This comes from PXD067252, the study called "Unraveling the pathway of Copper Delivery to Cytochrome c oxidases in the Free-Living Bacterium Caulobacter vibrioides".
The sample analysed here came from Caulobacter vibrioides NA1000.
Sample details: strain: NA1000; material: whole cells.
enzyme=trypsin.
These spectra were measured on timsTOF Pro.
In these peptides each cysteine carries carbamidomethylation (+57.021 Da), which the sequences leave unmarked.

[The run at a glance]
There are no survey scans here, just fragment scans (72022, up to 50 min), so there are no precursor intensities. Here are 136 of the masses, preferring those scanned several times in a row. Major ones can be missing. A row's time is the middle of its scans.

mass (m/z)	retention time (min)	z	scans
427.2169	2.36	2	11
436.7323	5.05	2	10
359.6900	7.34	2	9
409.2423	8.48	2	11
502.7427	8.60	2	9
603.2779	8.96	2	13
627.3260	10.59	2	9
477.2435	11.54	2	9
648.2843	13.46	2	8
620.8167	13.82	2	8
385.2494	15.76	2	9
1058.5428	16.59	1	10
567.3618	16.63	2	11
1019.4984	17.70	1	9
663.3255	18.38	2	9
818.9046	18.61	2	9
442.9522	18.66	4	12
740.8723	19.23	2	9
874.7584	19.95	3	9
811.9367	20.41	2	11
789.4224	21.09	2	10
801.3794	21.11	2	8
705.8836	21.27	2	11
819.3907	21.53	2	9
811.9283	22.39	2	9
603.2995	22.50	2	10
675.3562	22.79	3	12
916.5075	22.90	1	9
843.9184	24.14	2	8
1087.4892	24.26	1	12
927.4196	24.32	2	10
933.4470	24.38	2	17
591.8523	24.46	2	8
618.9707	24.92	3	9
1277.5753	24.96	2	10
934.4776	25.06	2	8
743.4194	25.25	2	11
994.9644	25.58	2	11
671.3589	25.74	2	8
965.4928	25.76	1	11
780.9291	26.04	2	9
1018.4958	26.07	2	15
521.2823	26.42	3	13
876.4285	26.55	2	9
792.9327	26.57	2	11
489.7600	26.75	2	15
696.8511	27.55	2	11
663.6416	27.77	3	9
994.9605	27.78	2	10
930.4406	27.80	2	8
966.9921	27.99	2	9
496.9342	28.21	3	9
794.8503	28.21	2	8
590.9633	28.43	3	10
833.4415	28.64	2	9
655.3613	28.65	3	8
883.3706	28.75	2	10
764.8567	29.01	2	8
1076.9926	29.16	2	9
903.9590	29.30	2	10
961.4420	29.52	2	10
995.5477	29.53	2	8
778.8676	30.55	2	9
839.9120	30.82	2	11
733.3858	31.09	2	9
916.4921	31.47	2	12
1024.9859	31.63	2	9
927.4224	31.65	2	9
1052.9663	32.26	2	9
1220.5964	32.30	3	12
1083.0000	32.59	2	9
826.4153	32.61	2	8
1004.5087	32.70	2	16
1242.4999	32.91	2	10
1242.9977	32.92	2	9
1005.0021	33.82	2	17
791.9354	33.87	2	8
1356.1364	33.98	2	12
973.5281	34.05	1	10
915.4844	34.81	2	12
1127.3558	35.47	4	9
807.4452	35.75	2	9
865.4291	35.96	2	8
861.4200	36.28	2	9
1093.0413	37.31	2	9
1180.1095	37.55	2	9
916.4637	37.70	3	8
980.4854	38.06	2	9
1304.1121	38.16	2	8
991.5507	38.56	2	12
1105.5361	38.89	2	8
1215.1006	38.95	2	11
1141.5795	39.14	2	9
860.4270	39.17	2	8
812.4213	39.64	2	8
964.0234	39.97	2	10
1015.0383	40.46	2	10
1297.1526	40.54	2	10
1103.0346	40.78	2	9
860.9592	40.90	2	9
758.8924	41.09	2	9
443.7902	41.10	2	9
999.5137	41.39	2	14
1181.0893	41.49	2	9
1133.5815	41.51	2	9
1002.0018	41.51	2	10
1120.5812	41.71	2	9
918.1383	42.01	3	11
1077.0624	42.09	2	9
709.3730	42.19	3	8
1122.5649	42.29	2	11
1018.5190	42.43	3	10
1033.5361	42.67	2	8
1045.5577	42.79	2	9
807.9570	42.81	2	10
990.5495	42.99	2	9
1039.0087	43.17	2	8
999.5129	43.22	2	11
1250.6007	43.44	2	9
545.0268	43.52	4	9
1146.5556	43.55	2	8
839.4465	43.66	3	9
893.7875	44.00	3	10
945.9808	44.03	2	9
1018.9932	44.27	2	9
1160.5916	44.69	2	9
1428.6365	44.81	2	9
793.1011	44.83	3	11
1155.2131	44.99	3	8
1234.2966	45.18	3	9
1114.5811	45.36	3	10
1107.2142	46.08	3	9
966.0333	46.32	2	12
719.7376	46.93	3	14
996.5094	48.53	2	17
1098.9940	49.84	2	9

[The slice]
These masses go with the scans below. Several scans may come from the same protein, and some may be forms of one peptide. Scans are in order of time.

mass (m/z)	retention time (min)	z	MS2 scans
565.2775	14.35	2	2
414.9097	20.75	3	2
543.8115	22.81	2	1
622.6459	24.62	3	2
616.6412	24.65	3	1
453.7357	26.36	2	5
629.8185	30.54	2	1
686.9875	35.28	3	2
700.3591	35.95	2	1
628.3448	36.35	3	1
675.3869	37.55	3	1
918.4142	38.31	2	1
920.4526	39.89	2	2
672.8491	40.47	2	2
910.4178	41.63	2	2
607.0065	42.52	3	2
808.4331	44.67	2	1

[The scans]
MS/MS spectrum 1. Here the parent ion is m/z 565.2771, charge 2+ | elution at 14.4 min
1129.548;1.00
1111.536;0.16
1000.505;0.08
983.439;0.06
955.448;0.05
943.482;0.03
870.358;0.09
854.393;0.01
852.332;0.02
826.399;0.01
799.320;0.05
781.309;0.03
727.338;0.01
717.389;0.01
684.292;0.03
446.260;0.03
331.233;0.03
Ions assigned: 331.233 = y(3) +ALK | 446.260 = y(4) +D | 717.389 = y(6) +RD | 943.482 = y(8) +PE | 1000.505 = y(9) +G | 684.292 = b(6) | 799.320 = b(7) +D | 870.358 = b(8) +A | 983.439 = b(9) +L | 781.309 = b(7)-H2O | 955.448 = a(9) | 1129.548 = prec
Suggested sequence: EGPERDDALK
P(correct): 0.99
Not ruled out: nothing close

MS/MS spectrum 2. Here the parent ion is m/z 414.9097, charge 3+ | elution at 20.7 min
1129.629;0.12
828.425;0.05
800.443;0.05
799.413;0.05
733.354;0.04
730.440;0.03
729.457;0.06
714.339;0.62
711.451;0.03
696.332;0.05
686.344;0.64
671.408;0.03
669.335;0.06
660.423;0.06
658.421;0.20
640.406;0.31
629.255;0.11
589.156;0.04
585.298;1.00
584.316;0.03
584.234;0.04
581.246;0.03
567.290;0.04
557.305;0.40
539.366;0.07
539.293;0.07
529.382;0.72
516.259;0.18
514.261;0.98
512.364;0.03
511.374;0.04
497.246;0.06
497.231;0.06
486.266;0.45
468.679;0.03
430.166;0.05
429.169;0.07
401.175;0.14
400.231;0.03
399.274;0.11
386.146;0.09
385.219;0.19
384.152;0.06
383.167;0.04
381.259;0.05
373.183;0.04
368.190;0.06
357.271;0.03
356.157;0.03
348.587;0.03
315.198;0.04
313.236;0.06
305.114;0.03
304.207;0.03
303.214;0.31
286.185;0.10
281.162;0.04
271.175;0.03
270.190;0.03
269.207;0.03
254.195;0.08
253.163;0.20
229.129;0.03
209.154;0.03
Ions assigned: 303.214 = y(2) +KR | 529.382 = y(4) +IL | 658.421 = y(5) +E | 729.457 = y(6) +A | 1129.629 = y(9) +RDE | 270.190 = b(2) +IR | 385.219 = b(3) +D | 514.261 = b(4) +E | 585.298 = b(5) +A | 714.339 = b(6) +E | 286.185 = y(2)-NH3 | 399.274 = y(3)-NH3 | 511.374 = y(4)-H2O | 711.451 = y(6)-H2O | 253.163 = b(2)-NH3 | 368.190 = b(3)-NH3 | 497.231 = b(4)-NH3 | 567.290 = b(5)-H2O | 696.332 = b(6)-H2O | 486.266 = a(4) | 557.305 = a(5) | 686.344 = a(6) | 383.167 = int(RDE-H2O) | 401.175 = int(RDE)
Suggested sequence: IRDEAEILKR
P(correct): 0.99
Not ruled out: nothing close

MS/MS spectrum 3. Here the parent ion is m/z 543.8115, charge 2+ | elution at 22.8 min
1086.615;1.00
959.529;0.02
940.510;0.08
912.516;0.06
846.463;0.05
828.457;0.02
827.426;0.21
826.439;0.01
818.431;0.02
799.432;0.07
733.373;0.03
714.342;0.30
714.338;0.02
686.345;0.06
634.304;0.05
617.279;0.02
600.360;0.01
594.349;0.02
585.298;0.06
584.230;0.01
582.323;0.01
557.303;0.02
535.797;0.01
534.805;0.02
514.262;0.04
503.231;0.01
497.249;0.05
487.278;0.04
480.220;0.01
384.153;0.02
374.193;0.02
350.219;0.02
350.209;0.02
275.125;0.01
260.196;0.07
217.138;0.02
Relative to scan 2, the neutral mass is about 156.10 Da lighter. Shared peaks include scan 2's b(4), b(5) and b(6).
Ions assigned: 260.196 = y(2) +LK | 514.262 = b(4) | 585.298 = b(5) +A | 714.342 = b(6) +E | 827.426 = b(7) +I | 940.510 = b(8) +L | 557.303 = a(5) | 686.345 = a(6) | 799.432 = a(7) | 912.516 = a(8) | 534.805 = prec-H2O^2 | 1086.615 = prec
Suggested sequence: IRDEAEILK
P(correct): 0.99
Not ruled out: nothing close

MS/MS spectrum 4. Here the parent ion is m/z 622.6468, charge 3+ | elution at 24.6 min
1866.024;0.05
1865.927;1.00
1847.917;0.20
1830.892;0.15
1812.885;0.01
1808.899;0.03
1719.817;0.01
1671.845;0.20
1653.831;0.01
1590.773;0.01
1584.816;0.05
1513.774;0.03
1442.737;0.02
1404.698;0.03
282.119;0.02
Ions assigned: 1442.737 = y(12) | 1513.774 = y(13) +A | 1584.816 = y(14) +A | 1671.845 = y(15) +S | 1808.899 = y(16) +H | 282.119 = b(3) +GHS | 1404.698 = b(14) | 1590.773 = b(15) +W | 1719.817 = b(16) +E | 1653.831 = y(15)-H2O | 1865.927 = prec
Suggested sequence: GHSAASQIRPGEVNWEK
P(correct): 0.99
Not ruled out: nothing close

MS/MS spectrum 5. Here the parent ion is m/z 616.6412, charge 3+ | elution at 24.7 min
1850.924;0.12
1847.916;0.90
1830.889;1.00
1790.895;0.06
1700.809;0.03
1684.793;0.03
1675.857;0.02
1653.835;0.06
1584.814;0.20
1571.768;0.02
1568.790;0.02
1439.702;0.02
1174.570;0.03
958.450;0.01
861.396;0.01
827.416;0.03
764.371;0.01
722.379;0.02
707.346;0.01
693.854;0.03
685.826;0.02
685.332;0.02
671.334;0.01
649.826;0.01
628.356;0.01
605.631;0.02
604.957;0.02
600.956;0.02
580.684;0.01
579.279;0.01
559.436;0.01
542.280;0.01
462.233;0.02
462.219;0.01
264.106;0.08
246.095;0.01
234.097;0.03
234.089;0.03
Ions assigned: 462.233 = y(3) +WEK | 861.396 = y(7) | 958.450 = y(8) +P | 1584.814 = y(14) | 1653.835 = y(15) +S[-18.0106] | 827.416 = y(15)^2 | 1790.895 = y(16) +H | 264.106 = b(3) +GHS[-18.0106] | 693.854 = b(14)^2 | 246.095 = b(3)-H2O | 685.332 = b(14)-NH3^2 | 1684.793 = b(16)-NH3 | 1847.916 = prec
Suggested sequence: GHS[-18.0106]AASQIRPGEVNWEK
P(correct): 0.35
Not ruled out: nothing close

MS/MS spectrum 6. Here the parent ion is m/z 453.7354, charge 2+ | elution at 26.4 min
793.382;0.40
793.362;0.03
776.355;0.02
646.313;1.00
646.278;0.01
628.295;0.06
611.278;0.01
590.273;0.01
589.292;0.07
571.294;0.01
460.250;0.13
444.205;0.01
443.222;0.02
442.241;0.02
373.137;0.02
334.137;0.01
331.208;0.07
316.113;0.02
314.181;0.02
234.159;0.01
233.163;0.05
Ions assigned: 331.208 = y(3) +GVR | 460.250 = y(4) +E | 589.292 = y(5) +E | 646.313 = y(6) +G | 793.382 = y(7) +F | 314.181 = y(3)-NH3 | 442.241 = y(4)-H2O | 443.222 = y(4)-NH3 | 776.355 = y(7)-NH3 | 233.163 = a(2) | 316.113 = int(GEE) | 334.137 = int(FGE) | 373.137 = int(GEEG)
Suggested sequence: LFGEEGVR
P(correct): 0.99
Not ruled out: nothing close

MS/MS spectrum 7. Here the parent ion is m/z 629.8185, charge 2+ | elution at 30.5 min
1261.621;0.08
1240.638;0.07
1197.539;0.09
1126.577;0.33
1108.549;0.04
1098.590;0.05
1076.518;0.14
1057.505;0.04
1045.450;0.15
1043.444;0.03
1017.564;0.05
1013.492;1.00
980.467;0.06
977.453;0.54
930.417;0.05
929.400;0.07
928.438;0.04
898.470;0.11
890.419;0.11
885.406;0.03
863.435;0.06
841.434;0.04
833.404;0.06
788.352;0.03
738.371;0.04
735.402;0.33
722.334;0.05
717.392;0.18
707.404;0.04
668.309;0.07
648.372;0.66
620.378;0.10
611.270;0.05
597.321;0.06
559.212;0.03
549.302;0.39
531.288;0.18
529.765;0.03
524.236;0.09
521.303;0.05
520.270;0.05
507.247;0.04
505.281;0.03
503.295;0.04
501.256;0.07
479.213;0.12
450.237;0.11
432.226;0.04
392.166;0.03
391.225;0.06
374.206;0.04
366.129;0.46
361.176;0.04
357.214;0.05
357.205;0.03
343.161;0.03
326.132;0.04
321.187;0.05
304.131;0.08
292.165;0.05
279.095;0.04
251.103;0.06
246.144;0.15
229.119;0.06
Ions assigned: 246.144 = y(2) +LN | 361.176 = y(3) +D | 524.236 = y(4) +Y | 611.270 = y(5) +S | 292.165 = b(2) +KY | 450.237 = b(4) +GT | 549.302 = b(5) +V | 648.372 = b(6) +V | 735.402 = b(7) +S | 898.470 = b(8) +Y | 1013.492 = b(9) +D | 507.247 = b(9)^2 | 1126.577 = b(10) +L | 229.119 = y(2)-NH3 | 343.161 = y(3)-H2O | 432.226 = b(4)-H2O | 531.288 = b(5)-H2O | 717.392 = b(7)-H2O | 1108.549 = b(10)-H2O | 321.187 = a(3) | 620.378 = a(6) | 707.404 = a(7) | 1098.590 = a(10) | 251.103 = int(SY) | 279.095 = int(YD) | 357.214 = int(GTVV) | 366.129 = int(SYD) | 479.213 = int(SYDL)
Suggested sequence: KYGTVVSYDLN
P(correct): 0.99
Not ruled out: nothing close

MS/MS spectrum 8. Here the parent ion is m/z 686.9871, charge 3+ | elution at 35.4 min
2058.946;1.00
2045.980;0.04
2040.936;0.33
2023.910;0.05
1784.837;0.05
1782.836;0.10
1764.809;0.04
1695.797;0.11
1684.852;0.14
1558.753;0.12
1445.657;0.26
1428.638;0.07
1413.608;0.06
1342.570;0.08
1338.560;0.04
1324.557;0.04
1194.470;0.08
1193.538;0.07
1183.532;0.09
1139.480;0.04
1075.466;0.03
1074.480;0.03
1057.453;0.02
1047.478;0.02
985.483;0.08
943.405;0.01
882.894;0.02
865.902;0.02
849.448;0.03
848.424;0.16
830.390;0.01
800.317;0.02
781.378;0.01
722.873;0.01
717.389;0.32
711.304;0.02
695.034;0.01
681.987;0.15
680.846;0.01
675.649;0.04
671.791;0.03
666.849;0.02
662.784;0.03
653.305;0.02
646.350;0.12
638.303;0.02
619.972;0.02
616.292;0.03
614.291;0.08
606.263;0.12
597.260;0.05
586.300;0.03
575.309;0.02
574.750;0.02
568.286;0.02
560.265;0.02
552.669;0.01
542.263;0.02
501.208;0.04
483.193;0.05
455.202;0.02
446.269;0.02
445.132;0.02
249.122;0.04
Ions assigned: 446.269 = y(4) | 575.309 = y(5) +E | 646.350 = y(6) +A | 717.389 = y(7) +A | 848.424 = y(8) +M | 985.483 = y(9) +H | 1445.657 = y(14) | 1558.753 = y(15) +L | 1695.797 = y(16) +H | 1782.836 = y(17) +S | 501.208 = b(4) | 614.291 = b(5) +L | 1074.480 = b(10) | 606.263 = b(11)^2 +H | 1342.570 = b(12) +M | 671.791 = b(12)^2 | 1413.608 = b(13) +A | 1428.638 = y(14)-NH3 | 1764.809 = y(17)-H2O | 483.193 = b(4)-H2O | 653.305 = b(6)-H2O | 1057.453 = b(10)-NH3 | 597.260 = b(11)-H2O^2 | 1324.557 = b(12)-H2O | 662.784 = b(12)-H2O^2 | 249.122 = a(2) | 586.300 = a(5) | 2058.946 = prec
Suggested sequence: EFSHLGASMNHMAAELSAR
P(correct): 0.99
Not ruled out: nothing close

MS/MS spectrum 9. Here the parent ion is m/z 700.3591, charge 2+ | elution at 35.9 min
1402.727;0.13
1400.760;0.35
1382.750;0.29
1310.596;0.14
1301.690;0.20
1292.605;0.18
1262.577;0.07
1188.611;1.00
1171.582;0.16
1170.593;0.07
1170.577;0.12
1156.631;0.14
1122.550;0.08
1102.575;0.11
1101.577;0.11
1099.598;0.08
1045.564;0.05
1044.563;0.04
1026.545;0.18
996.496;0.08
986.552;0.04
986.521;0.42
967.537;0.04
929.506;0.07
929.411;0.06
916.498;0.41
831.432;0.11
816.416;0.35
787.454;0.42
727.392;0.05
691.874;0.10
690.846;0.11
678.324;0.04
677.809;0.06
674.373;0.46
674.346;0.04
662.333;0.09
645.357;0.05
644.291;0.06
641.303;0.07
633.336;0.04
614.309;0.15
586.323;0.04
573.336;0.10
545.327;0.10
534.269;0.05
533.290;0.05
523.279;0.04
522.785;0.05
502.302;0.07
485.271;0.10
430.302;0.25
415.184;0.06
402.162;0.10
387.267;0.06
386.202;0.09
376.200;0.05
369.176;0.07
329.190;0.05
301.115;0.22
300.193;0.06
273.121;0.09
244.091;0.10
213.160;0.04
Ions assigned: 387.267 = y(3) +LVR | 502.302 = y(4) +D | 573.336 = y(5) +A | 816.416 = y(7) +NE | 929.506 = y(8) +I | 986.521 = y(9) +G | 1099.598 = y(10) +I | 1156.631 = y(11) +G | 244.091 = b(2) +DQ | 301.115 = b(3) +G | 485.271 = y(4)-NH3 | 273.121 = a(3)
Suggested sequence: DQGIGINEADLVR
P(correct): 0.99
Not ruled out: nothing close

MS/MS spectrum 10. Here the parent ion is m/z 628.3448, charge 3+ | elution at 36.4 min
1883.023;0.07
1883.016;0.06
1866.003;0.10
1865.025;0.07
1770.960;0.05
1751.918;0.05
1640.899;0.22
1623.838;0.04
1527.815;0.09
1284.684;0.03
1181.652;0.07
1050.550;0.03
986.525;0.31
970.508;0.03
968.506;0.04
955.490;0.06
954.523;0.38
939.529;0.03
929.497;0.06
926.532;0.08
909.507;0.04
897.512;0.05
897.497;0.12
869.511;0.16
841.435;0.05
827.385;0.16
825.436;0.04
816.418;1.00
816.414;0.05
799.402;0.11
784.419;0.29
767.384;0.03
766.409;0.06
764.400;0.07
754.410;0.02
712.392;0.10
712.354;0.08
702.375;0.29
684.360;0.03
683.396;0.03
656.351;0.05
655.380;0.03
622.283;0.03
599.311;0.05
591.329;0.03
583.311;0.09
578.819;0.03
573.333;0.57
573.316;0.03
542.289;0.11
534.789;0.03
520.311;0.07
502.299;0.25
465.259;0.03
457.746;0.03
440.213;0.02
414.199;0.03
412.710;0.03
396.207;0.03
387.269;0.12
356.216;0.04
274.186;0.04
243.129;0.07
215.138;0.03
Compared with scan 9, this peptide measures about 483.31 Da heavier. Shared peaks include scan 9's y(3), y(4), y(5), y(7), y(8) and y(9). Shifted by that mass: that scan's b(3) to 784.419 (b(7) here).
Ions assigned: 274.186 = y(2) +VR | 387.269 = y(3) +L | 502.299 = y(4) +D | 573.333 = y(5) +A | 702.375 = y(6) +E | 816.418 = y(7) +N | 929.497 = y(8) +I | 465.259 = y(8)^2 | 986.525 = y(9) +G | 578.819 = y(11)^2 +GI | 1284.684 = y(12) +Q | 1527.815 = y(14) +KD | 764.400 = y(14)^2 | 1640.899 = y(15) +I | 243.129 = b(2) +LE | 356.216 = b(3) +I | 784.419 = b(7) | 897.497 = b(8) +I | 954.523 = b(9) +G | 1181.652 = b(11) +IN | 591.329 = b(11)^2 | 684.360 = y(6)-H2O | 799.402 = y(7)-NH3 | 968.506 = y(9)-H2O | 1623.838 = y(15)-NH3 | 1751.918 = y(16)-H2O | 766.409 = b(7)-H2O | 767.384 = b(7)-NH3 | 215.138 = a(2) | 869.511 = a(8) | 926.532 = a(9) | 1883.016 = prec | 414.199 = int(DQGI)
Suggested sequence: LEIKDQGIGINEADLVR
P(correct): 0.99
Not ruled out: nothing close

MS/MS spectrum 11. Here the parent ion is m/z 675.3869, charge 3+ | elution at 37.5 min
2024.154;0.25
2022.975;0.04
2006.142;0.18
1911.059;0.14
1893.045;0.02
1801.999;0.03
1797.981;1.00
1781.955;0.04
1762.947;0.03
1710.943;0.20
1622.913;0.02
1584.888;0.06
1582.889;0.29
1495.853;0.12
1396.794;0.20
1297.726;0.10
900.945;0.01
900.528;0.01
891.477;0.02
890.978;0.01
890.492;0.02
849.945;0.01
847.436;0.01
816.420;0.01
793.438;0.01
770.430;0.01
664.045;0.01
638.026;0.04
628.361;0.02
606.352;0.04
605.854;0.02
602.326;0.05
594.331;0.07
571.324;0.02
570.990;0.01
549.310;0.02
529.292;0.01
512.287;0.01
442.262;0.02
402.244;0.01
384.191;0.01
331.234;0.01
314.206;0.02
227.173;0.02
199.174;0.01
Ions assigned: 402.244 = y(3) +INR | 602.326 = y(5) +AE | 549.310 = y(9)^2 | 605.854 = y(10)^2 +L | 1297.726 = y(11) +S | 1396.794 = y(12) +V | 1495.853 = y(13) +V | 1582.889 = y(14) +S | 1710.943 = y(15) +Q | 570.990 = y(15)^3 | 1797.981 = y(16) +S | 1911.059 = y(17) +L | 227.173 = b(2) +LL | 314.206 = b(3) +S | 442.262 = b(4) +Q | 529.292 = b(5) +S | 628.361 = b(6) +V | 1622.913 = b(15) | 890.492 = y(16)-H2O^2 | 890.978 = y(16)-NH3^2 | 1893.045 = y(17)-H2O | 2024.154 = prec | 571.324 = y(15)^3 isotope | 891.477 = y(16)-NH3^2 isotope
Suggested sequence: LLSQSVVSLREPIAEINR
P(correct): 0.99
Not ruled out: nothing close

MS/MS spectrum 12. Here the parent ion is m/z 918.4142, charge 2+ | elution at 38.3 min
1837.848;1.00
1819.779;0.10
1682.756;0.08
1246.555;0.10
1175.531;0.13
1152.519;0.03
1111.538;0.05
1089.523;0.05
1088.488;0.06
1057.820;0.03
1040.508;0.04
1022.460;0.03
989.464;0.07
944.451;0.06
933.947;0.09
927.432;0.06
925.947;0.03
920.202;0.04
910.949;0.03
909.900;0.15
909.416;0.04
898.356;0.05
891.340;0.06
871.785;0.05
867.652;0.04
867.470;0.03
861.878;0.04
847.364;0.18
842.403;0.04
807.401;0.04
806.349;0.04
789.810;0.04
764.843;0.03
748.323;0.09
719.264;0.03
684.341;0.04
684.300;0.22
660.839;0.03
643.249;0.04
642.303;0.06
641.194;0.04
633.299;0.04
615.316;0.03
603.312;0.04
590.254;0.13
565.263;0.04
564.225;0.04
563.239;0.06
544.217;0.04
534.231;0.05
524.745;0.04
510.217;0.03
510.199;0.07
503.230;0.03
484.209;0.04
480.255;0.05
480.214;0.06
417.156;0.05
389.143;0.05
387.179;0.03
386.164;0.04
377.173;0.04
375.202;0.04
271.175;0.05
Ions assigned: 480.214 = y(4) | 684.300 = y(6) +GF | 847.364 = y(7) +Y | 1088.488 = y(10) +GLA | 1175.531 = y(11) +S | 1246.555 = y(12) +A | 386.164 = b(5) | 590.254 = b(7) +GF | 748.323 = b(9) +AS | 989.464 = b(12) +GLA | 1152.519 = b(13) +Y | 1111.538 = y(11)-CH4SO | 909.416 = prec-H2O^2 | 909.900 = prec-NH3^2
Suggested sequence: VGGGDGFASGLAYGFM[+15.9949]EGK
P(correct): 0.90
Not ruled out: nothing close

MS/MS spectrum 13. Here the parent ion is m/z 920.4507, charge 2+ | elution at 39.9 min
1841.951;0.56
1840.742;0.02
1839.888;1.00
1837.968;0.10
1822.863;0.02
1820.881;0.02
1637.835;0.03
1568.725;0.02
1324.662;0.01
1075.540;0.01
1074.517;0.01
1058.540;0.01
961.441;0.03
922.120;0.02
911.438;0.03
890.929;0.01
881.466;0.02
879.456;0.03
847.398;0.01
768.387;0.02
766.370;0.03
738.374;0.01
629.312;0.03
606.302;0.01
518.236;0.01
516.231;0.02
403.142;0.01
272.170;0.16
Ions assigned: 272.170 = y(2) +PR | 518.236 = y(4) +MD | 847.398 = y(7) +LTD | 961.441 = y(8) +N | 1074.517 = y(9) +L | 606.302 = y(10)^2 +H | 1324.662 = y(11) +L | 1637.835 = y(14) +AEL | 403.142 = b(4) | 516.231 = b(5) +L | 629.312 = b(6) +L | 766.370 = b(7) +H | 879.456 = b(8) +L | 1568.725 = b(14) | 738.374 = a(7) | 911.438 = prec-H2O^2 | 1839.888 = prec
Suggested sequence: SDAELLHLNLTDMDPR
P(correct): 0.99
Not ruled out: nothing close

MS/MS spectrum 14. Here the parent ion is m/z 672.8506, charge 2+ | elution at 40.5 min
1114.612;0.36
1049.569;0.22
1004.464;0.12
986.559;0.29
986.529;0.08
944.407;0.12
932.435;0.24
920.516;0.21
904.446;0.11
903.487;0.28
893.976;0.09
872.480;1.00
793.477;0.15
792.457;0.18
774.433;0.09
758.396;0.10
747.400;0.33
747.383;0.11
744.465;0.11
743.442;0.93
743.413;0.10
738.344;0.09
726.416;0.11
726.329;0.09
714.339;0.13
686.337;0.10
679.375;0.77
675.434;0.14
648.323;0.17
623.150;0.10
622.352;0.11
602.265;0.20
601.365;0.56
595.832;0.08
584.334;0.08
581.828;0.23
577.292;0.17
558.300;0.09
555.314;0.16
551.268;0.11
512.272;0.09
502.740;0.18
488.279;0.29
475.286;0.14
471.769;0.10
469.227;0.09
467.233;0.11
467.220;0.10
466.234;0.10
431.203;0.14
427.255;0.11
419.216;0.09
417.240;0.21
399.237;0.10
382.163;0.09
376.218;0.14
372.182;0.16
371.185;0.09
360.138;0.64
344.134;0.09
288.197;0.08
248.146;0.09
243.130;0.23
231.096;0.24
Ions assigned: 417.240 = y(3) +ELR | 488.279 = y(4) +A | 601.365 = y(5) +L | 743.442 = y(7) +AA | 872.480 = y(8) +E | 1114.612 = y(10) +EL | 231.096 = b(2) +TE | 360.138 = b(3) +E | 602.265 = b(5) +LE | 399.237 = y(3)-H2O | 584.334 = y(5)-NH3 | 726.416 = y(7)-NH3 | 726.329 = b(7)-H2O | 427.255 = int(LAEL)
Suggested sequence: TEELEAALAELR
P(correct): 0.99
Not ruled out: nothing close

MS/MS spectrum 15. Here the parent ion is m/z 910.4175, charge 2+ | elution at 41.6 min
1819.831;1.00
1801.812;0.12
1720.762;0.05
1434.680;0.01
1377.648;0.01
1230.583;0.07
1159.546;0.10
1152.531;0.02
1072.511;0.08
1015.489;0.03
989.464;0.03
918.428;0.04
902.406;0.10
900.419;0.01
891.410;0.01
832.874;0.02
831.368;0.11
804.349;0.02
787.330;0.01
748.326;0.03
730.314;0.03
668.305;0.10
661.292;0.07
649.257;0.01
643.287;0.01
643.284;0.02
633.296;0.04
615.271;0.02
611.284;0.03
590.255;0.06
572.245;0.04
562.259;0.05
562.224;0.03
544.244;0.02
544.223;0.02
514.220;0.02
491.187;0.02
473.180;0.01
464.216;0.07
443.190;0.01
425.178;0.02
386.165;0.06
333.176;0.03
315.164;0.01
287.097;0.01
Against scan 12, this peptide measures about 15.99 Da lighter. The peaks in common include that scan's b(5), b(7), b(9), b(12) and b(13). Shifted by that mass: that scan's y(4) to 464.216, y(6) to 668.305, y(7) to 831.368, y(10) to 1072.511, y(11) to 1159.546.
Ions assigned: 333.176 = y(3) +EGK | 464.216 = y(4) +M | 611.284 = y(5) +F | 668.305 = y(6) +G | 831.368 = y(7) +Y | 902.406 = y(8) +A | 1015.489 = y(9) +L | 1072.511 = y(10) +G | 1159.546 = y(11) +S | 1230.583 = y(12) +A | 1377.648 = y(13) +F | 1434.680 = y(14) +G | 1720.762 = y(18) | 386.165 = b(5) | 443.190 = b(6) +G | 590.255 = b(7) +F | 661.292 = b(8) +A | 748.326 = b(9) +S | 918.428 = b(11) +GL | 989.464 = b(12) +A | 1152.531 = b(13) +Y | 315.164 = y(3)-H2O | 425.178 = b(6)-H2O | 572.245 = b(7)-H2O | 643.284 = b(8)-H2O | 730.314 = b(9)-H2O | 787.330 = b(10)-H2O | 900.419 = b(11)-H2O | 562.259 = a(7) | 633.296 = a(8) | 1819.831 = prec | 287.097 = int(GGGD)
Suggested sequence: VGGGDGFASGLAYGFMEGK
P(correct): 0.99
Not ruled out: nothing close

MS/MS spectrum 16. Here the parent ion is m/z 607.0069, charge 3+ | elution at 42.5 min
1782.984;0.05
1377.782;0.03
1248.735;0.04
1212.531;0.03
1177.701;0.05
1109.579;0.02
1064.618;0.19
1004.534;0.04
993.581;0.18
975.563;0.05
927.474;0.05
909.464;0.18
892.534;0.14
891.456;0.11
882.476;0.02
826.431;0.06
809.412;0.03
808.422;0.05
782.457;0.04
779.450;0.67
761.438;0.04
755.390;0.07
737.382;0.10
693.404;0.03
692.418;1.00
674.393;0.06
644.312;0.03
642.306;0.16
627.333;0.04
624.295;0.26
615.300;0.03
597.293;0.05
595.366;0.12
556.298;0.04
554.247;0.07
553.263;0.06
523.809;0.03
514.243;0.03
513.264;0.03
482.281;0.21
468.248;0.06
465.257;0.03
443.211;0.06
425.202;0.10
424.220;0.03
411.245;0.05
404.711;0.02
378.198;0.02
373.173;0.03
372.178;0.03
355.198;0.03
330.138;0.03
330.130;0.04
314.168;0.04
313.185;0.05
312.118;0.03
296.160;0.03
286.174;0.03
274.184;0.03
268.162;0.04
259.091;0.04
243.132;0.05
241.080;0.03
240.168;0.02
Ions assigned: 274.184 = y(2) +VR | 411.245 = y(3) +H | 482.281 = y(4) +A | 595.366 = y(5) +I | 692.418 = y(6) +P | 779.450 = y(7) +S | 892.534 = y(8) +L | 993.581 = y(9) +T | 1064.618 = y(10) +A | 1177.701 = y(11) +I | 1248.735 = y(12) +A | 1377.782 = y(13) +E | 313.185 = b(3) +QAL | 642.306 = b(6) +EEA | 755.390 = b(7) +I | 826.431 = b(8) +A | 927.474 = b(9) +T | 465.257 = y(4)-NH3 | 761.438 = y(7)-H2O | 975.563 = y(9)-H2O | 523.809 = y(10)-H2O^2 | 296.160 = b(3)-NH3 | 424.220 = b(4)-H2O | 425.202 = b(4)-NH3 | 553.263 = b(5)-H2O | 554.247 = b(5)-NH3 | 624.295 = b(6)-H2O | 737.382 = b(7)-H2O | 808.422 = b(8)-H2O | 909.464 = b(9)-H2O | 1109.579 = b(11)-H2O | 241.080 = int(EE-H2O) | 243.132 = int(LE) | 259.091 = int(EE) | 286.174 = int(IAT) | 312.118 = int(EEA-H2O) | 314.168 = int(ALE) | 330.130 = int(EEA) | 372.178 = int(LEE) | 443.211 = int(ALEE)
Suggested sequence: QALEEAIATLSPIAHVR
P(correct): 0.99
Not ruled out: nothing close

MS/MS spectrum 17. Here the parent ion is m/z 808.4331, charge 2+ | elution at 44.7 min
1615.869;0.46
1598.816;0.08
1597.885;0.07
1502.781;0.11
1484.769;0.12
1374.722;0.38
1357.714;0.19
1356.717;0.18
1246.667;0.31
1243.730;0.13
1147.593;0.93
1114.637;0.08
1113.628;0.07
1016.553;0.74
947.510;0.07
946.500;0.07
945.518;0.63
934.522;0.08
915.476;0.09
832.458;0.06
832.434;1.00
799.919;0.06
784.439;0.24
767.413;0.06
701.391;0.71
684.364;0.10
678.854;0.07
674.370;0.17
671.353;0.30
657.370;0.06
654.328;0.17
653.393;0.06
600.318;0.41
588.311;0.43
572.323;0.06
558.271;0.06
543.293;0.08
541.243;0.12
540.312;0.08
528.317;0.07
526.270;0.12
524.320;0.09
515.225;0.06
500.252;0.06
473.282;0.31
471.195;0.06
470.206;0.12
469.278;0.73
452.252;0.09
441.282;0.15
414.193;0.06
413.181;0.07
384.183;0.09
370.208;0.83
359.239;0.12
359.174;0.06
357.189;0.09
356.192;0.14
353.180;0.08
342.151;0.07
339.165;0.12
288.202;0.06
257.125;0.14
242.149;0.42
Ions assigned: 288.202 = y(2) +IR | 359.239 = y(3) +A | 473.282 = y(4) +N | 588.311 = y(5) +D | 701.391 = y(6) +L | 832.434 = y(7) +M | 945.518 = y(8) +L | 1016.553 = y(9) +A | 1147.593 = y(10) +M | 1246.667 = y(11) +V | 1374.722 = y(12) +Q | 1502.781 = y(13) +Q | 242.149 = b(2) +LQ | 370.208 = b(3) +Q | 469.278 = b(4) +V | 600.318 = b(5) +M | 671.353 = b(6) +A | 784.439 = b(7) +L | 915.476 = b(8) +M | 684.364 = y(6)-NH3 | 1356.717 = y(12)-H2O | 678.854 = y(12)-H2O^2 | 1484.769 = y(13)-H2O | 353.180 = b(3)-NH3 | 452.252 = b(4)-NH3 | 654.328 = b(6)-NH3 | 767.413 = b(7)-NH3 | 441.282 = a(4) | 572.323 = a(5) | 799.919 = prec-NH3^2 | 1615.869 = prec | 257.125 = int(QQ) | 356.192 = int(QQV) | 359.174 = int(QVM) | 1357.714 = y(12)-H2O isotope
Suggested sequence: LQQVMALMLDNAIR
P(correct): 0.99
Not ruled out: nothing close

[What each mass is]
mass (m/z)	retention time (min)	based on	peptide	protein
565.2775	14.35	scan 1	EGPERDDALK	histidine kinase (A0A0H3C728)
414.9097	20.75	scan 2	IRDEAEILKR	histidine kinase (A0A0H3C728)
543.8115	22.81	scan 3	IRDEAEILK	histidine kinase (A0A0H3C728)
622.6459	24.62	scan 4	GHSAASQIRPGEVNWEK	2-dehydro-3-deoxygluconokinase (A0A0H3C7R2)
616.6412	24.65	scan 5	GHS[-18.0106]AASQIRPGEVNWEK (only a guess)	2-dehydro-3-deoxygluconokinase (A0A0H3C7R2), if the peptide is right
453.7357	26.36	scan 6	LFGEEGVR	2-dehydro-3-deoxygluconokinase (A0A0H3C7R2)
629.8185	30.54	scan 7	KYGTVVSYDLN	2-dehydro-3-deoxygluconokinase (A0A0H3C7R2)
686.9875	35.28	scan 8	EFSHLGASMNHMAAELSAR	histidine kinase (A0A0H3C728)
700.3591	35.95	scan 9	DQGIGINEADLVR	histidine kinase (A0A0H3C728)
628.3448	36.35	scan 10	LEIKDQGIGINEADLVR	histidine kinase (A0A0H3C728)
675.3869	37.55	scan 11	LLSQSVVSLREPIAEINR	histidine kinase (A0A0H3C728)
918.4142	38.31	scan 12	VGGGDGFASGLAYGFM[+15.9949]EGK	2-dehydro-3-deoxygluconokinase (A0A0H3C7R2)
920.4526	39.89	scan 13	SDAELLHLNLTDMDPR	histidine kinase (A0A0H3C728)
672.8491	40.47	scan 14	TEELEAALAELR	histidine kinase (A0A0H3C728)
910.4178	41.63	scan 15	VGGGDGFASGLAYGFMEGK	2-dehydro-3-deoxygluconokinase (A0A0H3C7R2)
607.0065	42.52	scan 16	QALEEAIATLSPIAHVR	histidine kinase (A0A0H3C728)
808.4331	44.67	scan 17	LQQVMALMLDNAIR	histidine kinase (A0A0H3C728)

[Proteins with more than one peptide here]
- Scans 1, 2, 3, 8, 9, 10, 11, 13, 14, 16 and 17: 11 peptides of histidine kinase (CCNA_01352, A0A0H3C728). These scans cover residues 117-144, 178-187, 255-273, 292-303, 371-403, 425-438 and 462-478 of its 543 residues.
- Scans 4, 6, 7, 12 and 15: 4 peptides of 2-dehydro-3-deoxygluconokinase (CCNA_01563, A0A0H3C7R2). These scans cover residues 128-152, 180-190 and 306-324 of its 368 residues. Scan 5 may belong here too.